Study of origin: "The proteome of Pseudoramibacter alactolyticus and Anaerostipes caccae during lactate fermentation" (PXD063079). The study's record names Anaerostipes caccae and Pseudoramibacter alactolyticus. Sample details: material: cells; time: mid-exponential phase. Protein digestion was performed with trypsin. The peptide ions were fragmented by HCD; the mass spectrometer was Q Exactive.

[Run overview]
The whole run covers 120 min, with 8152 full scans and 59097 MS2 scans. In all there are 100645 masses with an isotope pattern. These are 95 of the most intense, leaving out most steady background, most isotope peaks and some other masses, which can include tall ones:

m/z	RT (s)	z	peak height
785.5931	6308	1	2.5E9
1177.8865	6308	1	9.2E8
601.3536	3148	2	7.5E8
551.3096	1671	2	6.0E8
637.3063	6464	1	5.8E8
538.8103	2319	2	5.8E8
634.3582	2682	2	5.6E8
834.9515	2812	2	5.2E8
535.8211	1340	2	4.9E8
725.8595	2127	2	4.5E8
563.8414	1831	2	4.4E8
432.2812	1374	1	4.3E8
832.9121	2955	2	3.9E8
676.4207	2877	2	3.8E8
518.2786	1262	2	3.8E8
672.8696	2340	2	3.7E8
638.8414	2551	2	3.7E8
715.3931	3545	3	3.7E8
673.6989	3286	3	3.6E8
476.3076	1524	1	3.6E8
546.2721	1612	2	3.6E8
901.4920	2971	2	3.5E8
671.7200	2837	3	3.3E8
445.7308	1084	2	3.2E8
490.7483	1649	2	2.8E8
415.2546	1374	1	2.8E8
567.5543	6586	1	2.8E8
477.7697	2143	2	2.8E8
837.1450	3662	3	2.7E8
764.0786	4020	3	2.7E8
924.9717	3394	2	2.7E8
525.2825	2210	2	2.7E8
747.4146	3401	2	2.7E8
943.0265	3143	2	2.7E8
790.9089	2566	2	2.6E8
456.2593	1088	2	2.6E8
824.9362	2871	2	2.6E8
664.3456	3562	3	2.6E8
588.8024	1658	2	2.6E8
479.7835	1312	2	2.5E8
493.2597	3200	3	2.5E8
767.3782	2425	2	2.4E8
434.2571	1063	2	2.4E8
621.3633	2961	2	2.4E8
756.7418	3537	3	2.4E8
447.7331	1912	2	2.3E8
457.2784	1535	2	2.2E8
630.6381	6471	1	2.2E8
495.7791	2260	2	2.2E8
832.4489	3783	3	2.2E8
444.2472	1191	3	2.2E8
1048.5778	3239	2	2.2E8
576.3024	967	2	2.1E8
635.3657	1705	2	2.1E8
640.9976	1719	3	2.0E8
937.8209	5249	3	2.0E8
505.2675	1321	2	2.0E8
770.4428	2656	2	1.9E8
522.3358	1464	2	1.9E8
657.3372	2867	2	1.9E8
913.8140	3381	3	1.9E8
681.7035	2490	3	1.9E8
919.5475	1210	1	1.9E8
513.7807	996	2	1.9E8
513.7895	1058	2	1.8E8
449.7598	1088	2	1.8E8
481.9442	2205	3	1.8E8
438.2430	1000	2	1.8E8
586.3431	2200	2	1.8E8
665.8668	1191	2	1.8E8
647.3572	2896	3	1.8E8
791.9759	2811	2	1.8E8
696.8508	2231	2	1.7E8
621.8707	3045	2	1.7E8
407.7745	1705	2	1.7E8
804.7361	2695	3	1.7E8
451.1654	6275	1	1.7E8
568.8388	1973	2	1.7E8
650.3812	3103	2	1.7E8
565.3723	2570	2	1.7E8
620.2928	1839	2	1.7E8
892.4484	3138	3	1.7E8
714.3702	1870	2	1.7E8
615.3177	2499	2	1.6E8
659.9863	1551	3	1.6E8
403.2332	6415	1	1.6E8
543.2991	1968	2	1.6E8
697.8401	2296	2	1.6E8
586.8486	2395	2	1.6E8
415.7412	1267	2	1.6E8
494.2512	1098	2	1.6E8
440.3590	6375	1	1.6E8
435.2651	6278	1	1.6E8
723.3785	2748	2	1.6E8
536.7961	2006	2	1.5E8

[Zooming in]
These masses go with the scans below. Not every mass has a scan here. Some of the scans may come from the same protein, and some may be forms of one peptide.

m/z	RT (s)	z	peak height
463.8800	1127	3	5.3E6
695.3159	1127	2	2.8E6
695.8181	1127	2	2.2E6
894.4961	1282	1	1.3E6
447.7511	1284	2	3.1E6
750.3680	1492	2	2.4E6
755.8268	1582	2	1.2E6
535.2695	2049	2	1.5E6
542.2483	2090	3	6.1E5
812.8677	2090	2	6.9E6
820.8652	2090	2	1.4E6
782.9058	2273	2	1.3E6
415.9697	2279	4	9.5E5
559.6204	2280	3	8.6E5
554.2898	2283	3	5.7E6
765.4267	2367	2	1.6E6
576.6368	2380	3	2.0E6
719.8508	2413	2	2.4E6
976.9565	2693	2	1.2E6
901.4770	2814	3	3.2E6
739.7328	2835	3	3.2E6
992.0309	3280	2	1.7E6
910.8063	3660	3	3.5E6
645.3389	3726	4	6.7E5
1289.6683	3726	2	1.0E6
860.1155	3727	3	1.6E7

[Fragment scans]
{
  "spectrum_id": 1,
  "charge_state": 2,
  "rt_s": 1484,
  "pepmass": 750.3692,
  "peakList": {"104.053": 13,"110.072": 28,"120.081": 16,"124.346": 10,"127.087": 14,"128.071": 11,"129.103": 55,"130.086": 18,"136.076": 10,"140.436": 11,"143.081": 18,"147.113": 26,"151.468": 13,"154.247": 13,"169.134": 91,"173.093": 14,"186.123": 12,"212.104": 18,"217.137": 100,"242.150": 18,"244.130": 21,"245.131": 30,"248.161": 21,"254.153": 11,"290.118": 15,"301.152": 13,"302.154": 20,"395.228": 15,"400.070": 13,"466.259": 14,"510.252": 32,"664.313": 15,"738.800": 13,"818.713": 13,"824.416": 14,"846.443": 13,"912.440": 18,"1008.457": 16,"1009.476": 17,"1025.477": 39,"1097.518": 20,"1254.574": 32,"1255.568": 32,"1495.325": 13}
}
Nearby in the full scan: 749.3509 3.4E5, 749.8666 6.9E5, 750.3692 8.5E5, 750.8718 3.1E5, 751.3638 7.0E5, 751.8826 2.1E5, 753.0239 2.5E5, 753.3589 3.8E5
Ranked matches:
1) LMGTANSNTVDFTK selected as M+1 0.99
From: Chlorophyll synthesis pathway protein BchC (ANACAC_02666, B0MGF5, Anaerostipes caccae)
Peaks accounted for:
104.05 immonium M
120.08 immonium F
129.10 y_1-H2O
130.09 y_1-NH3
147.11 y_1
173.09 internal TA
217.14 a_2
245.13 b_2
248.16 y_2
290.12 internal MGT
302.15 b_3
395.23 y_3
510.25 y_4
824.42 y_7
1008.46 y_9-NH3
1025.48 y_9
1254.57 y_12
1255.57 y_12 13C

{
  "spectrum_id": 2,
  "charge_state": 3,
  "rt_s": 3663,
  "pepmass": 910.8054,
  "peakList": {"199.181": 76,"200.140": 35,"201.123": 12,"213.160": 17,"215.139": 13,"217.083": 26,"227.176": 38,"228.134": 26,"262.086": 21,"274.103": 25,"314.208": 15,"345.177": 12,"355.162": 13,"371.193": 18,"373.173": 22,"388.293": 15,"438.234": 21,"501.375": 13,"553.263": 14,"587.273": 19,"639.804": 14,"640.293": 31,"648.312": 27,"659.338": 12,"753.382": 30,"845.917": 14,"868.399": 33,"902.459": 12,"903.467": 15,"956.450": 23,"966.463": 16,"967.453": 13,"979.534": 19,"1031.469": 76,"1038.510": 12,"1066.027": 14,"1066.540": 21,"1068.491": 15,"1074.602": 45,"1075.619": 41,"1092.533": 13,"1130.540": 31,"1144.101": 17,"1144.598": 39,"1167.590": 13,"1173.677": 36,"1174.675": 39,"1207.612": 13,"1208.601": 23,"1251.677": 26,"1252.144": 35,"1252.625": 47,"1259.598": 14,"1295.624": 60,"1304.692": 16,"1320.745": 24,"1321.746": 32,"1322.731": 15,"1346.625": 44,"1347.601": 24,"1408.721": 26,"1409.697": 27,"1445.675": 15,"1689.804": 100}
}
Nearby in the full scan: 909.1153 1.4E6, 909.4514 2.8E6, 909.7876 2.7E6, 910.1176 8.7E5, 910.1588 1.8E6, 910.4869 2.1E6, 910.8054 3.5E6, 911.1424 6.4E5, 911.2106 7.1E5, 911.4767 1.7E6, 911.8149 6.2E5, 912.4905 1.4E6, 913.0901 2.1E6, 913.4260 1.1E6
Ranked matches:
1) LLSEGVVDVKPFVSEVYDLSDYQK selected as M+1 0.99
From: Chlorophyll synthesis pathway protein BchC (ANACAC_02666, B0MGF5, Anaerostipes caccae)
Peaks accounted for:
199.18 a_2
227.18 b_2
274.10 internal SEG
314.21 b_3
371.19 internal GVVD
373.17 internal SEGV
438.23 y_3
553.26 y_4
640.29 y_5
659.34 internal PFVSEV
753.38 y_6
868.40 y_7
1031.47 y_8
1066.03 y_18 2+
1130.54 y_9
1208.60 y_21 2+
1346.63 y_11
1445.68 y_12
1689.80 y_14

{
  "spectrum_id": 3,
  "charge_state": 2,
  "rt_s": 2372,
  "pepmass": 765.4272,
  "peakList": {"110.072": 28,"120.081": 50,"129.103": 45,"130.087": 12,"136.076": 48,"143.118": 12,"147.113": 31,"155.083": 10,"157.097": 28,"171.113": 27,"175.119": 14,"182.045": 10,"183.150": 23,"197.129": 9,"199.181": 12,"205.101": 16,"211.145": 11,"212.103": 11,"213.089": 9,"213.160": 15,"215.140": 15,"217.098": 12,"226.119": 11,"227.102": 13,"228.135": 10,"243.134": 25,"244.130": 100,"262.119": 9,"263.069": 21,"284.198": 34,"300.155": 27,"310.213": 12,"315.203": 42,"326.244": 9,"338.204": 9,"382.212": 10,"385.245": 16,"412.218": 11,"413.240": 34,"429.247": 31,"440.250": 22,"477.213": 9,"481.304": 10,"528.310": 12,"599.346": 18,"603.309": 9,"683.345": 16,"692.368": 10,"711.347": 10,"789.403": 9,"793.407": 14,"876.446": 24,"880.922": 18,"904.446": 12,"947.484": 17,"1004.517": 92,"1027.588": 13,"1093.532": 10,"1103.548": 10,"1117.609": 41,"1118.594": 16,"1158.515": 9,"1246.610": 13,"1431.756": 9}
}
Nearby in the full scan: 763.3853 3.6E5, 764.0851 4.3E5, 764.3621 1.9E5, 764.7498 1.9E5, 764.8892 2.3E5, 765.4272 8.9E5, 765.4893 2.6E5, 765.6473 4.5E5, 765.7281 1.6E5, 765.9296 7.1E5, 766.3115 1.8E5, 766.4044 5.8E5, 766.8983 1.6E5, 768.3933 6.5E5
Ranked matches:
1) LGLELGANYAVNPAK 0.90
From: Chlorophyll synthesis pathway protein BchC (ANACAC_02666, B0MGF5, Anaerostipes caccae)
Peaks accounted for:
129.10 y_1-H2O
130.09 y_1-NH3
136.08 immonium Y
143.12 a_2
147.11 y_1
171.11 b_2
284.20 b_3
300.16 internal GLE
315.20 y_3
382.21 internal AVNP
385.25 a_4
412.22 y_4-NH3
413.24 b_4
429.25 y_4
528.31 y_5
599.35 y_6
876.45 y_8
947.48 y_9
1004.52 y_10
1117.61 y_11

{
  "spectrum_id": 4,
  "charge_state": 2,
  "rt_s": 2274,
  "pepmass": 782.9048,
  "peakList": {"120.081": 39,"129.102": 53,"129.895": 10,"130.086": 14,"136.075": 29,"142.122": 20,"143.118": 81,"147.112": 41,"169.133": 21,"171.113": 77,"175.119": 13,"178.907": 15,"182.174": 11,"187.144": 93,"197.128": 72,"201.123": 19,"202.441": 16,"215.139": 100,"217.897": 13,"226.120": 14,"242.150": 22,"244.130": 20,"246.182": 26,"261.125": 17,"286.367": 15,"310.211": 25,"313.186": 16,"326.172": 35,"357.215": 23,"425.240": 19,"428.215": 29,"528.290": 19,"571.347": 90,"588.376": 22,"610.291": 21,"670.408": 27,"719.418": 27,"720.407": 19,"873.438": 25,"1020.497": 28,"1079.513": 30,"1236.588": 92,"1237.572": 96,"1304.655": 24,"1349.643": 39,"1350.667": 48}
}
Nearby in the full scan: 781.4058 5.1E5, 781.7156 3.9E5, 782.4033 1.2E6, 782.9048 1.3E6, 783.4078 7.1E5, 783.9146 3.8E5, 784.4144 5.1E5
Ranked matches:
1) ITIGTDDEMQTLVK selected as M+1 0.90
From: Histidinol-phosphate aminotransferase (hisC, B0M932, Anaerostipes caccae)
Peaks accounted for:
129.10 y_1-H2O
130.09 y_1-NH3
143.12 internal IG-CO
147.11 y_1
171.11 internal IG
187.14 a_2
197.13 b_2-H2O
215.14 b_2
246.18 y_2
310.21 b_3-H2O
571.35 y_5-NH3
588.38 y_5
610.29 y_11-NH3 2+
719.42 y_6
1236.59 y_11
1349.64 y_12

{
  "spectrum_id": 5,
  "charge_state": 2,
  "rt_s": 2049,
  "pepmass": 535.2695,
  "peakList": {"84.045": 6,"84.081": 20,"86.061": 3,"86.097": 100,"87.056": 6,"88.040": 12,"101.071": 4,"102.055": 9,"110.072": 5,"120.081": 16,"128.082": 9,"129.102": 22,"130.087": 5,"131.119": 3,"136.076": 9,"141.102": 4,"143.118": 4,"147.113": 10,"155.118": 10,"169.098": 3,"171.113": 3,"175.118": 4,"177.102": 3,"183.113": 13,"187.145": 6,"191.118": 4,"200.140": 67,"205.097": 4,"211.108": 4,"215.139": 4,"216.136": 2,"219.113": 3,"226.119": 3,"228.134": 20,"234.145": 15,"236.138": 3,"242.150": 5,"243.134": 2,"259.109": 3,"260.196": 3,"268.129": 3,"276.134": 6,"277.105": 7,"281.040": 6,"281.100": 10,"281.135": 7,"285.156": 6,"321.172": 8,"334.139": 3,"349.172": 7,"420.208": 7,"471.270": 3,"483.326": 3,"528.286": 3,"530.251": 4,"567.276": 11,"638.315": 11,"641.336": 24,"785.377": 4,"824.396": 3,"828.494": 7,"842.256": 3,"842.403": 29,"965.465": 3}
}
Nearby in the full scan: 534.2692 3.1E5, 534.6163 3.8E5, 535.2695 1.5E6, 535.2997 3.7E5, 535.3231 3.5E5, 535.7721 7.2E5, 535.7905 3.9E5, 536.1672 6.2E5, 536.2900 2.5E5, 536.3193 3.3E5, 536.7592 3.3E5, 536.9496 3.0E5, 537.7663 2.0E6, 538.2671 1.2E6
Ranked matches:
1) NLGFAFADSK 0.99
From: Histidinol-phosphate aminotransferase (hisC, B0M932, Anaerostipes caccae)
Peaks accounted for:
84.08 immonium K-NH3
86.10 immonium L/I
87.06 a_1
88.04 immonium D
120.08 immonium F
129.10 y_1-H2O
130.09 y_1-NH3
143.12 internal LG-CO
147.11 y_1
171.11 internal LG
177.10 internal GF-CO
191.12 internal FA-CO
200.14 a_2
205.10 internal GF
211.11 b_2-NH3
216.14 y_2-H2O
219.11 internal FA
228.13 b_2
234.15 y_2
268.13 b_3-NH3
276.13 internal GFA
285.16 b_3
334.14 internal FAD
349.17 y_3
420.21 y_4
567.28 y_5
638.32 y_6
785.38 y_7
824.40 y_8-H2O
842.40 y_8

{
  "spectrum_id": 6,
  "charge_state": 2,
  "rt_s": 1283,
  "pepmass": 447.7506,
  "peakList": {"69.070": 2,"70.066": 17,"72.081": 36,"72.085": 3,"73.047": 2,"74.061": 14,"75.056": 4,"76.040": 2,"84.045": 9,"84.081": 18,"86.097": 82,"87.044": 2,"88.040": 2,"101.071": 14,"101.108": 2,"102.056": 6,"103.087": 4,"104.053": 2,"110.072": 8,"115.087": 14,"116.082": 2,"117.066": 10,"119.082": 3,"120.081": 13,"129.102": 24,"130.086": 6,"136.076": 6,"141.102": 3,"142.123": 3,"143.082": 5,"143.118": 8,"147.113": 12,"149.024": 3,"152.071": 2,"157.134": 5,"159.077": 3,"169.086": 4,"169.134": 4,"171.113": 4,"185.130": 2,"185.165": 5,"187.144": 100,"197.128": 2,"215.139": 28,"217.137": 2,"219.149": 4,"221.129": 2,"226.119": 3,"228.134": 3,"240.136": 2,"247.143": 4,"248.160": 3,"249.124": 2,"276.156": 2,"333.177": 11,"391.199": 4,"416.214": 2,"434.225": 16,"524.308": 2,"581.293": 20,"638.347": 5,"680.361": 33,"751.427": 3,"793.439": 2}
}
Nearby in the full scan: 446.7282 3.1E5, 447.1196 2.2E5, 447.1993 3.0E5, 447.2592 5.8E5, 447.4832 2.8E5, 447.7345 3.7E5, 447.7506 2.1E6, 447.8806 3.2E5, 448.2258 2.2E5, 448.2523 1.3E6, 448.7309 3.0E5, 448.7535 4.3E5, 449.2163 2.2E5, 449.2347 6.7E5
Ranked matches:
1) TLVFTGEK 0.99
From: Chlorophyll synthesis pathway protein BchC (ANACAC_02666, B0MGF5, Anaerostipes caccae)
Peaks accounted for:
72.08 immonium V
74.06 a_1
84.05 immonium E-H2O
84.08 immonium K-NH3
86.10 immonium L/I
101.11 immonium K
102.06 immonium E
120.08 immonium F
129.10 y_1-H2O
130.09 y_1-NH3
147.11 y_1
159.08 internal TG
187.14 a_2
197.13 b_2-H2O
215.14 b_2
219.15 internal VF-CO
221.13 internal FT-CO
247.14 internal VF
249.12 internal FT
276.16 y_2
333.18 y_3
416.21 y_4-H2O
434.23 y_4
581.29 y_5
680.36 y_6
793.44 y_7

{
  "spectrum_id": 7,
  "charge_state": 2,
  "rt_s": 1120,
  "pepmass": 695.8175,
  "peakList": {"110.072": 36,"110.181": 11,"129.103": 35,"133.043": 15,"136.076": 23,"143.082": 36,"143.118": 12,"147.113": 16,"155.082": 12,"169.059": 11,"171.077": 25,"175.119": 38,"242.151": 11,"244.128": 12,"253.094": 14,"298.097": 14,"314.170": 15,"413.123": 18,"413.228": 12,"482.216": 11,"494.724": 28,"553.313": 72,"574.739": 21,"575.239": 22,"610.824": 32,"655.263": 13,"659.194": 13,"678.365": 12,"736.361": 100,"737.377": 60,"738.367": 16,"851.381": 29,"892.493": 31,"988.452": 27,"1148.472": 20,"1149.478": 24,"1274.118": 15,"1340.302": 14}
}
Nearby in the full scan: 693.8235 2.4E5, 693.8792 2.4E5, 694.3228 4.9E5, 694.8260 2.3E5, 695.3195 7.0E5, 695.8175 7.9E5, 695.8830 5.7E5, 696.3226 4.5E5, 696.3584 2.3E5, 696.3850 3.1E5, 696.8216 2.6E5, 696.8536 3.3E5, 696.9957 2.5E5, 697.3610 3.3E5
Ranked matches:
1) AAVC[Carbamidomethyl]HDPFSTER selected as M+1 0.99
From: Ribose-5-phosphate isomerase B (rpiB, B0MG79, Anaerostipes caccae)
Peaks accounted for:
110.07 immonium H
133.04 immonium C(cam)
143.08 b_2
175.12 y_1
242.15 b_3
413.12 internal C[Carbamidomethyl]HD
494.72 y_8 2+
574.74 y_9 2+
575.24 y_9 2+ 13C
736.36 y_6
851.38 y_7
988.45 y_8
1148.47 y_9
1149.48 y_9 13C

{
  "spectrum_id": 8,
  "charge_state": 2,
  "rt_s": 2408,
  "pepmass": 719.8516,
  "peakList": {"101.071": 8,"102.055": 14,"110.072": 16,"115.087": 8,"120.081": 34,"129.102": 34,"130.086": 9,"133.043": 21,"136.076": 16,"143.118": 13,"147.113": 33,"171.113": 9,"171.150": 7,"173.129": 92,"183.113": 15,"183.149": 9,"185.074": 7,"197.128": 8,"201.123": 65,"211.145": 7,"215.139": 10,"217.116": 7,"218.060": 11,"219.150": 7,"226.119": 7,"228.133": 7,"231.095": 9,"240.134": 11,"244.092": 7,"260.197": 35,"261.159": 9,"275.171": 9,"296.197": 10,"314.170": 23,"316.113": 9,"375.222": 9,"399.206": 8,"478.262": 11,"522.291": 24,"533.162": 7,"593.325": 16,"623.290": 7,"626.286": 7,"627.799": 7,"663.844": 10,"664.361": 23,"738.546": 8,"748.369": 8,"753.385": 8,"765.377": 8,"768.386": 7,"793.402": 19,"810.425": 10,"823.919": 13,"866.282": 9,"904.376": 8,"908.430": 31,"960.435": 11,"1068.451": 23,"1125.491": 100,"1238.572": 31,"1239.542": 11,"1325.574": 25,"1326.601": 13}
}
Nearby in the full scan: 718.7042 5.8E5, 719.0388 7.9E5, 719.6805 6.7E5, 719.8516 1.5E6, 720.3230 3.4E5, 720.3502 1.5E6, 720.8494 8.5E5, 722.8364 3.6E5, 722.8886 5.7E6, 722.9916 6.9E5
Ranked matches:
1) ISLGC[Carbamidomethyl]DEAAFDLK 0.99
From: a variant or close relative of Ribose-5-phosphate isomerase B (rpiB, B0MG79, Anaerostipes caccae)
Peaks accounted for:
102.06 immonium E
120.08 immonium F
129.10 y_1-H2O
130.09 y_1-NH3
133.04 immonium C(cam)
143.12 internal LG-CO
147.11 y_1
171.11 internal LG
173.13 a_2
183.11 b_2-H2O
201.12 b_2
218.06 internal GC[Carbamidomethyl]
260.20 y_2
296.20 b_3-H2O
316.11 internal DEA
375.22 y_3
522.29 y_4
593.33 y_5
664.36 y_6
793.40 y_7
908.43 y_8
1068.45 y_9
1125.49 y_10
1238.57 y_11

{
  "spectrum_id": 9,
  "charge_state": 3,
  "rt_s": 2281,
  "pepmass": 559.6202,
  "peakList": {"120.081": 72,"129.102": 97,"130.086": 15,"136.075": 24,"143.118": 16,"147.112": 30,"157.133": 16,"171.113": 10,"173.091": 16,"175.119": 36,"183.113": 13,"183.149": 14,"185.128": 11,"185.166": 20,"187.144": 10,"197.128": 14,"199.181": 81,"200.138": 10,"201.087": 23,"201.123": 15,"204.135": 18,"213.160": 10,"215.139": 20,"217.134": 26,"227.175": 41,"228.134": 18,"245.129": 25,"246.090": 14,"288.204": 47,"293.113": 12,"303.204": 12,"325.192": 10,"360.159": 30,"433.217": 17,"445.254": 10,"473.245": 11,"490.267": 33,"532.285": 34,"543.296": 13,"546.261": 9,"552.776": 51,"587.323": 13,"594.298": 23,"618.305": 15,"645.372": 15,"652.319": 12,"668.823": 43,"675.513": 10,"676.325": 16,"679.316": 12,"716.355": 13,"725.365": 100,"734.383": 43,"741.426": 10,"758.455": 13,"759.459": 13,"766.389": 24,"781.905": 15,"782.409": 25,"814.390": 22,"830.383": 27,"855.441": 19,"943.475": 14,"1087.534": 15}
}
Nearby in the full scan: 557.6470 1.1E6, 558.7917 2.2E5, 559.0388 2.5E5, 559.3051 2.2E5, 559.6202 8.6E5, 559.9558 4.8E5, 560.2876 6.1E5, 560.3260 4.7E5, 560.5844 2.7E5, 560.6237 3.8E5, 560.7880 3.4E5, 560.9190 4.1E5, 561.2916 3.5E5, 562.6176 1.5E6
Ranked matches:
1) KVDFPFIGGHEM[Oxidation]VGK 0.99
From: Chlorophyll synthesis pathway protein BchC (ANACAC_02666, B0MGF5, Anaerostipes caccae)
Peaks accounted for:
120.08 immonium F
129.10 y_1-H2O
130.09 y_1-NH3
147.11 y_1
204.14 y_2
228.13 internal IGG
303.20 y_3
325.19 b_3-H2O
360.16 internal DFP
433.22 y_4-NH3
473.25 b_4-NH3
490.27 b_4
587.32 b_5
594.30 y_11 2+
679.32 b_12-NH3 2+
734.38 b_6
766.39 y_8-CH4SO
830.38 y_8
943.48 y_9

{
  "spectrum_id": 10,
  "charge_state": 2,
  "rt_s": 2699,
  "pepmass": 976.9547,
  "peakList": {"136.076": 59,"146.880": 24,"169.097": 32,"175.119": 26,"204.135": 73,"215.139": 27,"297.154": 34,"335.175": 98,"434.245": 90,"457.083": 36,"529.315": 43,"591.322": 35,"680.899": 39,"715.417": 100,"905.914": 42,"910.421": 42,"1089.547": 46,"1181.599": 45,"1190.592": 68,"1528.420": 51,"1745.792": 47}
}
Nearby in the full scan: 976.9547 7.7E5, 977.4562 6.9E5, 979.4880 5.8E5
Ranked matches:
1) YSFNSYTMNEPAIVMGK selected as M+1 0.90
From: Histidinol-phosphate aminotransferase (hisC, B0M932, Anaerostipes caccae)
Peaks accounted for:
136.08 immonium Y
169.10 internal PA
204.14 y_2
335.18 y_3
434.25 y_4
715.42 y_7
1089.55 y_10
1190.59 y_11

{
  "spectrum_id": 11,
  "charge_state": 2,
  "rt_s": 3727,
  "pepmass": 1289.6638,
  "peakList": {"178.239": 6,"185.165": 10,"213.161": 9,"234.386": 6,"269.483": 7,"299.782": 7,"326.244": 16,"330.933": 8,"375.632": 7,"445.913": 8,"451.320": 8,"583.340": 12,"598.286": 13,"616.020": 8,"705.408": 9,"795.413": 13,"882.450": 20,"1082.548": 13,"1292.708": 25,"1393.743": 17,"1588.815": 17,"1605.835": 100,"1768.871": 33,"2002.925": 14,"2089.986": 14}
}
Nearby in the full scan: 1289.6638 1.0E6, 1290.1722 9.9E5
Ranked matches:
1) LVLYSSFYPDTPISISPDWLHK 0.99
From: Chlorophyll synthesis pathway protein BchC (ANACAC_02666, B0MGF5, Anaerostipes caccae)
Peaks accounted for:
185.17 a_2
213.16 b_2
326.24 b_3
583.34 y_4
795.41 y_6
882.45 y_7
1082.55 y_9
1292.71 y_11
1393.74 y_12
1588.82 y_14-NH3
1605.84 y_14
1768.87 y_15
2089.99 y_18

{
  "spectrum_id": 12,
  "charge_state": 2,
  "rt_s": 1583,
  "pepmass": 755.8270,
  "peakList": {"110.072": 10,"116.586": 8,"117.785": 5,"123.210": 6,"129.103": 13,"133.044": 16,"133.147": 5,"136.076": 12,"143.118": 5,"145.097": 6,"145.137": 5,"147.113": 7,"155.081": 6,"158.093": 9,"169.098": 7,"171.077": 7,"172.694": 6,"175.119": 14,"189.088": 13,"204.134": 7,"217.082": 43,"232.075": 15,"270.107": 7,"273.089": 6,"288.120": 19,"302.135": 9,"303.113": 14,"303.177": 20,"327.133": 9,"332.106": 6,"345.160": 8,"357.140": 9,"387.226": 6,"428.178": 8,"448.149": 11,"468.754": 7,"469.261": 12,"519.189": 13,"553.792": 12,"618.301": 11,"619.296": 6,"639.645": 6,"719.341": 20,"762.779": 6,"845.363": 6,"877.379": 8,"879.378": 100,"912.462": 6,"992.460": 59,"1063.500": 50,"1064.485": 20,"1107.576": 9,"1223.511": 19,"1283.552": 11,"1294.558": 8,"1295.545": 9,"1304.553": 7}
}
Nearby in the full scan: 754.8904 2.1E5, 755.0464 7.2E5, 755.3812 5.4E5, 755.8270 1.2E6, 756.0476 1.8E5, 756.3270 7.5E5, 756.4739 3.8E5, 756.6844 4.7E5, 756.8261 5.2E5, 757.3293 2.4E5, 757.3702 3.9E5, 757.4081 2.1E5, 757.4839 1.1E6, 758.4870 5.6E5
Ranked matches:
1) TDAC[Carbamidomethyl]AIC[Carbamidomethyl]TWEQR 0.99
From: Chlorophyll synthesis pathway protein BchC (ANACAC_02666, B0MGF5, Anaerostipes caccae)
Peaks accounted for:
133.04 immonium C(cam)
158.09 y_1-NH3
175.12 y_1
189.09 a_2
217.08 b_2
232.08 internal AC[Carbamidomethyl]
270.11 b_3-H2O
288.12 b_3
303.11 internal AC[Carbamidomethyl]A
303.18 y_2
345.16 internal C[Carbamidomethyl]AI
448.15 b_4
519.19 b_5
618.30 y_4
719.34 y_5
879.38 y_6
992.46 y_7
1063.50 y_8
1223.51 y_9
1294.56 y_10

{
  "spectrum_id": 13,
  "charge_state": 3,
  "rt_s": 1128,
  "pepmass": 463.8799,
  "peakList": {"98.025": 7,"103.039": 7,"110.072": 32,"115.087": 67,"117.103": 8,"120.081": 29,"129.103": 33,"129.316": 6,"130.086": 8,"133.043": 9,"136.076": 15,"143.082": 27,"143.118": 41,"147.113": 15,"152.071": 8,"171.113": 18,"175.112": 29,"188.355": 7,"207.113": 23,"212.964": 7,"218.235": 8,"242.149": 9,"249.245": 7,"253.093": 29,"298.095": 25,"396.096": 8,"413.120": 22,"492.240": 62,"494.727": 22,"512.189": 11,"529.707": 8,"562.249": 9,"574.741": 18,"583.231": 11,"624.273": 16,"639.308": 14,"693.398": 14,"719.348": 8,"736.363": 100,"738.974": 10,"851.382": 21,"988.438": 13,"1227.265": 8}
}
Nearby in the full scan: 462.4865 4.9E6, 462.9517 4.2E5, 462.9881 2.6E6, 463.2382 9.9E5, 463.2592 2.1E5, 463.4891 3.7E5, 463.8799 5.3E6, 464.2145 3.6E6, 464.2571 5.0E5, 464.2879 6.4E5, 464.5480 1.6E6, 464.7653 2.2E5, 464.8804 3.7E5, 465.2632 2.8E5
Ranked matches:
1) AAVC[Carbamidomethyl]HDPFSTER 0.99
From: Ribose-5-phosphate isomerase B (rpiB, B0MG79, Anaerostipes caccae)
Peaks accounted for:
110.07 immonium H
115.09 a_2
120.08 immonium F
133.04 immonium C(cam)
143.08 b_2
143.12 internal AV-CO
171.11 internal AV
242.15 b_3
253.09 internal HD
298.10 internal C[Carbamidomethyl]H
413.12 internal C[Carbamidomethyl]HD
492.24 y_4
494.73 y_8 2+
512.19 internal VC[Carbamidomethyl]HD
562.25 internal PFSTE
574.74 y_9 2+
624.27 y_10 2+
639.31 y_5
719.35 y_6-NH3
736.36 y_6
851.38 y_7
988.44 y_8

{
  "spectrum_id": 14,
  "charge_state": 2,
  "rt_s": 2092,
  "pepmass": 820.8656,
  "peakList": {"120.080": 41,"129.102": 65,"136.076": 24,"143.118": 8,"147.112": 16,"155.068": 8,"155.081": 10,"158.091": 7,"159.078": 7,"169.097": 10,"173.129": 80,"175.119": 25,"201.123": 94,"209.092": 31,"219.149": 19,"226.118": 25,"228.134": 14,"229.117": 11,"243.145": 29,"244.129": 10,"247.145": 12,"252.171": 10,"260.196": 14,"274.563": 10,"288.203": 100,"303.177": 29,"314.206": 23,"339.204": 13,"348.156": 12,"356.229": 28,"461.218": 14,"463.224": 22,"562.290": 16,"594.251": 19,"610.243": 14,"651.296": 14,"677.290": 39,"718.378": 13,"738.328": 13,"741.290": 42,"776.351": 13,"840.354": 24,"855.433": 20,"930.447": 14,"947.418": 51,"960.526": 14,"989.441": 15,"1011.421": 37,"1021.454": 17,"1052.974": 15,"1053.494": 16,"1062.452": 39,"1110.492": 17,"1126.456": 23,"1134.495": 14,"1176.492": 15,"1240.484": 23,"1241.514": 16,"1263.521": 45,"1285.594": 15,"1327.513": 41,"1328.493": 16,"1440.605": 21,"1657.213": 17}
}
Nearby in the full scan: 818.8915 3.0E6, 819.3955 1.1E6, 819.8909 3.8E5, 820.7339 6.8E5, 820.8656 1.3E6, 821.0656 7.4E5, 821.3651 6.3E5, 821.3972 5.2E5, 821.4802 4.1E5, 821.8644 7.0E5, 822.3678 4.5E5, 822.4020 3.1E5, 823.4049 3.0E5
Ranked matches:
1) SILSNDGNVMC[Carbamidomethyl]M[Oxidation]GAR 0.55
2) SILSNDGNVM[Oxidation]C[Carbamidomethyl]MGAR 0.45
From: Ribose-5-phosphate isomerase B (rpiB, B0MG79, Anaerostipes caccae)
Peaks accounted for under the best match:
158.09 y_1-NH3
173.13 a_2
175.12 y_1
201.12 b_2
303.18 y_3
314.21 b_3
610.24 y_5
677.29 y_6-CH4SO
741.29 y_6
776.35 y_7-CH4SO
840.35 y_7
947.42 y_9-CH4SO
1011.42 y_9
1062.45 y_10-CH4SO
1126.46 y_10
1176.49 y_11-CH4SO
1240.48 y_11
1263.52 y_12-CH4SO
1327.51 y_12
1440.61 y_13

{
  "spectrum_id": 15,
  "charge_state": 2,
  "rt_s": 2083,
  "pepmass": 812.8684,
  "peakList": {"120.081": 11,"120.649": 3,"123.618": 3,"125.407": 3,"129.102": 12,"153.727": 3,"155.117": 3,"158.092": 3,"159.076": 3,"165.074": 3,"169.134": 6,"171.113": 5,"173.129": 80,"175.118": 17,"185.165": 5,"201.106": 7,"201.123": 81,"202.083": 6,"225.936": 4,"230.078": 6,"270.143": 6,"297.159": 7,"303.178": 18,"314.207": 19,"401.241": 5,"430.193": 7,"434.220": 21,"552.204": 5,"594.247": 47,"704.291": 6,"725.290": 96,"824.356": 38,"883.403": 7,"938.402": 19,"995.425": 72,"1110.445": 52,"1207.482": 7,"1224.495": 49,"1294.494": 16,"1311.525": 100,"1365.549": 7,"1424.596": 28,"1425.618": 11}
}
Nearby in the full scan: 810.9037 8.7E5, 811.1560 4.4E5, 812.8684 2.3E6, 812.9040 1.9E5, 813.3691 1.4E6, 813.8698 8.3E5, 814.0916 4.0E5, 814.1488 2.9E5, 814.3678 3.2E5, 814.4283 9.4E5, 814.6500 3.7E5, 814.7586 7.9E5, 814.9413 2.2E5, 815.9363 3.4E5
Ranked matches:
1) SILSNDGNVMC[Carbamidomethyl]MGAR 0.99
From: Ribose-5-phosphate isomerase B (rpiB, B0MG79, Anaerostipes caccae)
Peaks accounted for:
158.09 y_1-NH3
173.13 a_2
175.12 y_1
201.12 b_2
202.08 internal SN
230.08 internal ND
303.18 y_3
314.21 b_3
401.24 b_4
430.19 internal LSND
434.22 y_4
594.25 y_5
704.29 y_13-NH3 2+
725.29 y_6
824.36 y_7
938.40 y_8
995.43 y_9
1110.45 y_10
1207.48 y_11-NH3
1224.50 y_11
1294.49 y_12-NH3
1311.53 y_12
1424.60 y_13

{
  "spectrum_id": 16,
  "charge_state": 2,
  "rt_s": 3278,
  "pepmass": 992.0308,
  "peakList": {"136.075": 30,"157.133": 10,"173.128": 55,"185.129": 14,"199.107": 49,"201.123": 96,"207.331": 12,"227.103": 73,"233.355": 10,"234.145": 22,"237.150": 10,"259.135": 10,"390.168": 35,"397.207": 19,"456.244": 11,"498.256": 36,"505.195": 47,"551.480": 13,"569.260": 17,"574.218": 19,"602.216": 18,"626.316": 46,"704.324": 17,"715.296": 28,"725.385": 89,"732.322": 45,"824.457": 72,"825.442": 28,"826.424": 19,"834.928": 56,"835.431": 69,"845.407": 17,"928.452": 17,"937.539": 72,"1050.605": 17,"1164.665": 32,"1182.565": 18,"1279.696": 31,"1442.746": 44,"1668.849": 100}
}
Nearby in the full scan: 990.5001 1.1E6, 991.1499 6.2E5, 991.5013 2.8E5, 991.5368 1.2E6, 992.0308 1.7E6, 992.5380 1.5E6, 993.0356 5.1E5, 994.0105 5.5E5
Ranked matches:
1) SLIPEYDNLLVVQTYSK selected as M+1 0.99
From: Histidinol-phosphate aminotransferase (hisC, B0M932, Anaerostipes caccae)
Peaks accounted for:
136.08 immonium Y
173.13 a_2
199.11 internal PE-CO
201.12 b_2
227.10 internal PE
234.15 y_2
390.17 internal PEY
397.21 y_3
456.24 internal DNLL
498.26 y_4
505.20 internal PEYD
626.32 y_5
725.39 y_6
732.32 internal PEYDNL
824.46 y_7
834.93 y_14 2+
835.43 y_14 2+ 13C
937.54 y_8
1164.67 y_10
1279.70 y_11
1442.75 y_12
1668.85 y_14

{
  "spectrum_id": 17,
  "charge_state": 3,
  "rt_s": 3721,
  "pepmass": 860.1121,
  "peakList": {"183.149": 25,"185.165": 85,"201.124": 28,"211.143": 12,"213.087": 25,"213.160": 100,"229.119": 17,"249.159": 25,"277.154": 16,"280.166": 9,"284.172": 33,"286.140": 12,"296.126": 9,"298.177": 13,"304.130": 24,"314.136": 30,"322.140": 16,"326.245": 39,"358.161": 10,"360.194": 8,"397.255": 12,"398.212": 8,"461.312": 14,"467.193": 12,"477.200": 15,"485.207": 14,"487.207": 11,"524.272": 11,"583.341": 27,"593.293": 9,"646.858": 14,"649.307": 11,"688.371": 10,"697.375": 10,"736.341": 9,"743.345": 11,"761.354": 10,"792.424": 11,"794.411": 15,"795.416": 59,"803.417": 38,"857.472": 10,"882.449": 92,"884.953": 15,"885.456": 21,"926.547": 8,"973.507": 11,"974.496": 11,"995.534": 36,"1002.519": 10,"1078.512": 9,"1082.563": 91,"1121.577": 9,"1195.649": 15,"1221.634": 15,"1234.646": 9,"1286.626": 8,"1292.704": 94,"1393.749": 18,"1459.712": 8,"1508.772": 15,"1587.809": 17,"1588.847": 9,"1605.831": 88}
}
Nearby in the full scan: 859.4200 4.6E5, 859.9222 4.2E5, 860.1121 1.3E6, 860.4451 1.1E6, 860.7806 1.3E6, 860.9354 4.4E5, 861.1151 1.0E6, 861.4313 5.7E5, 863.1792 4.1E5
Same neutral mass as scan 11, in a different charge state and at about the same time. Shared peaks include that scan's b_3, y_4, y_6, y_7, y_9, y_11, y_12 and y_14.
Ranked matches:
1) LVLYSSFYPDTPISISPDWLHK 0.99
From: Chlorophyll synthesis pathway protein BchC (ANACAC_02666, B0MGF5, Anaerostipes caccae)
Peaks accounted for:
183.15 internal PI-CO
185.17 a_2
201.12 internal IS
211.14 internal PI
213.09 internal PD
213.16 b_2
249.16 internal LY-CO
277.15 internal LY
280.17 internal PIS-H2O
284.17 y_2
296.13 internal PDT-H2O
298.18 internal PIS
304.13 internal SSF-H2O
314.14 internal PDT
322.14 internal SSF
326.25 b_3
397.26 y_3
398.21 y_6 2+
477.20 internal YPDT
485.21 internal YSSF
524.27 internal PDTPI
583.34 y_4
646.86 y_11 2+
649.31 internal PDWLH
688.37 y_12-H2O 2+
697.38 y_12 2+
792.42 b_7-H2O
794.41 y_14-H2O 2+
795.42 y_6
803.42 y_14 2+
882.45 y_7
884.95 y_15 2+
885.46 y_15 2+ 13C
973.51 b_8
995.53 y_8
1082.56 y_9
1195.65 y_10
1286.63 b_11
1292.70 y_11
1393.75 y_12
1508.77 y_13
1587.81 y_14-H2O
1605.83 y_14

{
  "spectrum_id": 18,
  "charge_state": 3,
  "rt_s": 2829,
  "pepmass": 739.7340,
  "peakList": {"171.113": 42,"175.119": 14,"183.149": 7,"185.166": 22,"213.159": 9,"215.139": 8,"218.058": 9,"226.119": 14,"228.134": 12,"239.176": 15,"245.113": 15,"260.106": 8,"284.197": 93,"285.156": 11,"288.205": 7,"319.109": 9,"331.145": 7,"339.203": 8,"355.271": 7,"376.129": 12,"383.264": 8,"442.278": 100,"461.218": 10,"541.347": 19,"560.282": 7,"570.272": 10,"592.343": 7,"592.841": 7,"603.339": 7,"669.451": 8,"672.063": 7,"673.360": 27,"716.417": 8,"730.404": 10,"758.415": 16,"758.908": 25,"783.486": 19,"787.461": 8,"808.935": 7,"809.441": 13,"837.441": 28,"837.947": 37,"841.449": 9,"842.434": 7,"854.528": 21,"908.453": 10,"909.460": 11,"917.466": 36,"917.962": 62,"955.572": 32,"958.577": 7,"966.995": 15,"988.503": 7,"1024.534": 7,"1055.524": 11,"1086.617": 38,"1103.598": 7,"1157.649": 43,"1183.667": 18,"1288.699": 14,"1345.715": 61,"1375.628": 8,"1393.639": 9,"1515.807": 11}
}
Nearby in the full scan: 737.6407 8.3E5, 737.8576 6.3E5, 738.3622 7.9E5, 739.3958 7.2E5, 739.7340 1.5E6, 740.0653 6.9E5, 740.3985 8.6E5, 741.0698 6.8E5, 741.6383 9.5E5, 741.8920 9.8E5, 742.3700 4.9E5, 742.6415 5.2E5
Ranked matches:
1) GILVC[Carbamidomethyl]GTGIGMAMTANKVPGIR selected as M+1 0.99
From: Ribose-5-phosphate isomerase B (rpiB, B0MG79, Anaerostipes caccae)
Peaks accounted for:
171.11 b_2
175.12 y_1
185.17 internal LV-CO
213.16 internal LV
218.06 internal C[Carbamidomethyl]G
228.13 internal GIG
260.11 internal VC[Carbamidomethyl]
284.20 b_3
288.21 y_2
319.11 internal C[Carbamidomethyl]GT
355.27 a_4
376.13 internal C[Carbamidomethyl]GTG
383.26 b_4
442.28 y_4
541.35 y_5
669.45 y_6
673.36 y_13 2+
758.42 y_15 2+
783.49 y_7
808.94 y_16 2+
809.44 y_16 2+ 13C
837.44 y_17 2+
837.95 y_17 2+ 13C
854.53 y_8
908.45 y_18-H2O 2+
917.47 y_18 2+
917.96 y_18 2+ 13C
955.57 y_9
967.00 y_19 2+
1086.62 y_10
1157.65 y_11
1288.70 y_12
1345.72 y_13
1515.81 y_15

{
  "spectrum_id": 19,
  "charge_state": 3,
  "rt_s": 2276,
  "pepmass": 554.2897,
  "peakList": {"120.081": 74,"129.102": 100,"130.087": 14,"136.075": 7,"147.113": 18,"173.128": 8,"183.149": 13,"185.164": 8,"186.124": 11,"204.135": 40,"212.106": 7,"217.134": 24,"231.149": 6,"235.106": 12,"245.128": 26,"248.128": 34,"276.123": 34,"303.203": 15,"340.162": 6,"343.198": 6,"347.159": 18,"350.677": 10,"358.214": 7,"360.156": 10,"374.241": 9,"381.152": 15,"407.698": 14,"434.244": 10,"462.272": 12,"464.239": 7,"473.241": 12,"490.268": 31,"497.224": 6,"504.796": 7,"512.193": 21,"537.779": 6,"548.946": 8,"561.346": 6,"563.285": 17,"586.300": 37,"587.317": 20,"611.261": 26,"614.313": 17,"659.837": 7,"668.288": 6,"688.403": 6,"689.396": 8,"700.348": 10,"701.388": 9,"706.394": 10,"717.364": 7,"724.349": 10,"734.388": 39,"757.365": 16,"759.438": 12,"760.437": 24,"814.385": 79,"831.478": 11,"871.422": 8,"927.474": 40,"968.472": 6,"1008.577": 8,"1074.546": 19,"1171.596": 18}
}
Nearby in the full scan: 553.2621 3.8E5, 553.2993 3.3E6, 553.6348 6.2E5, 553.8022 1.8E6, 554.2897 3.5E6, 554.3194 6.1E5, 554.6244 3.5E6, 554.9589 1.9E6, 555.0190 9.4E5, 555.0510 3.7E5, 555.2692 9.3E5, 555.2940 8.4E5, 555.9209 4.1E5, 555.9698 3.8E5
Compared with scan 9, the neutral mass is about 15.99 Da lighter. Shared peaks include scan 9's b_4, b_5, b_6, y_1, y_2 and y_3. Shifted by that mass, divided by the ion's charge: that scan's y_8 to 814.39, y_9 to 927.47, y_11 2+ to 586.30.
Ranked matches:
1) KVDFPFIGGHEMVGK 0.99
From: Chlorophyll synthesis pathway protein BchC (ANACAC_02666, B0MGF5, Anaerostipes caccae)
Peaks accounted for:
120.08 immonium F
129.10 y_1-H2O
130.09 y_1-NH3
147.11 y_1
186.12 y_2-H2O
204.14 y_2
217.13 internal FP-CO
245.13 internal FP
303.20 y_3
343.20 b_3
350.68 y_6 2+
358.21 internal PFI
360.16 internal DFP
381.15 internal GGHE
407.70 y_8 2+
434.24 y_4
462.27 a_4
464.24 y_9 2+
473.24 b_4-NH3
490.27 b_4
537.78 y_10 2+
563.29 y_5
586.30 y_11 2+
587.32 b_5
614.31 b_11 2+
659.84 y_12 2+
700.35 y_6
706.39 a_6
717.36 b_6-NH3
734.39 b_6
757.37 y_7
814.39 y_8
927.47 y_9
1074.55 y_10
1171.60 y_11

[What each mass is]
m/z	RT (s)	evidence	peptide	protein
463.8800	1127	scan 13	AAVC[Carbamidomethyl]HDPFSTER	rpiB
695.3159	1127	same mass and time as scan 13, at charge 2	AAVC[Carbamidomethyl]HDPFSTER	rpiB
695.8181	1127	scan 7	AAVC[Carbamidomethyl]HDPFSTER selected as M+1	rpiB
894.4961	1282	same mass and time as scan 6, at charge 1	TLVFTGEK	Chlorophyll synthesis pathway protein BchC (B0MGF5)
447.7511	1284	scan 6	TLVFTGEK	Chlorophyll synthesis pathway protein BchC (B0MGF5)
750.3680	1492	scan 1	LMGTANSNTVDFTK selected as M+1	Chlorophyll synthesis pathway protein BchC (B0MGF5)
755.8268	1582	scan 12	TDAC[Carbamidomethyl]AIC[Carbamidomethyl]TWEQR	Chlorophyll synthesis pathway protein BchC (B0MGF5)
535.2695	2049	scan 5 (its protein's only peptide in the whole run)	NLGFAFADSK	hisC (rests on one peptide)
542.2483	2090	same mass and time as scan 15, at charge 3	SILSNDGNVMC[Carbamidomethyl]MGAR	rpiB
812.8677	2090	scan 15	SILSNDGNVMC[Carbamidomethyl]MGAR	rpiB
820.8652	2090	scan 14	SILSNDGNVMC[Carbamidomethyl]M[Oxidation]GAR (site uncertain)	rpiB
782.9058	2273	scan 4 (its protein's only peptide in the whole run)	ITIGTDDEMQTLVK selected as M+1	hisC (rests on one peptide)
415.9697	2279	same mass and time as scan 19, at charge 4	KVDFPFIGGHEMVGK	Chlorophyll synthesis pathway protein BchC (B0MGF5)
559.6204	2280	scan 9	KVDFPFIGGHEM[Oxidation]VGK	Chlorophyll synthesis pathway protein BchC (B0MGF5)
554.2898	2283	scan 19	KVDFPFIGGHEMVGK	Chlorophyll synthesis pathway protein BchC (B0MGF5)
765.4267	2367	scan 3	LGLELGANYAVNPAK	Chlorophyll synthesis pathway protein BchC (B0MGF5)
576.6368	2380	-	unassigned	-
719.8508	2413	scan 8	ISLGC[Carbamidomethyl]DEAAFDLK	a variant or close relative of rpiB
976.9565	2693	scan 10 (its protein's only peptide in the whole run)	YSFNSYTMNEPAIVMGK selected as M+1	hisC (rests on one peptide)
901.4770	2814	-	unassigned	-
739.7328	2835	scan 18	GILVC[Carbamidomethyl]GTGIGMAMTANKVPGIR selected as M+1	rpiB
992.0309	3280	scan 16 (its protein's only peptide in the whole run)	SLIPEYDNLLVVQTYSK selected as M+1	hisC (rests on one peptide)
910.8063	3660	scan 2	LLSEGVVDVKPFVSEVYDLSDYQK selected as M+1	Chlorophyll synthesis pathway protein BchC (B0MGF5)
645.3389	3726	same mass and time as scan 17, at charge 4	LVLYSSFYPDTPISISPDWLHK	Chlorophyll synthesis pathway protein BchC (B0MGF5)
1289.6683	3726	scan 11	LVLYSSFYPDTPISISPDWLHK	Chlorophyll synthesis pathway protein BchC (B0MGF5)
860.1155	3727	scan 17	LVLYSSFYPDTPISISPDWLHK	Chlorophyll synthesis pathway protein BchC (B0MGF5)

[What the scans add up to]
- Scans 1, 2, 3, 6, 9, 11, 12, 17 and 19: 7 peptides of Chlorophyll synthesis pathway protein BchC (ANACAC_02666, B0MGF5, Anaerostipes caccae). These scans cover residues 7-14, 35-46, 53-67, 209-223, 265-286, 291-304 and 308-331 of its 348 residues.
- Scans 4, 5, 10 and 16: 4 peptides of Histidinol-phosphate aminotransferase (hisC, B0M932, Anaerostipes caccae). These scans cover residues 198-214, 241-257, 286-295 and 336-349 of its 357 residues.
- Scans 7, 8, 13, 14, 15 and 18: 4 peptides of Ribose-5-phosphate isomerase B (rpiB, B0MG79, Anaerostipes caccae) or of its close relatives.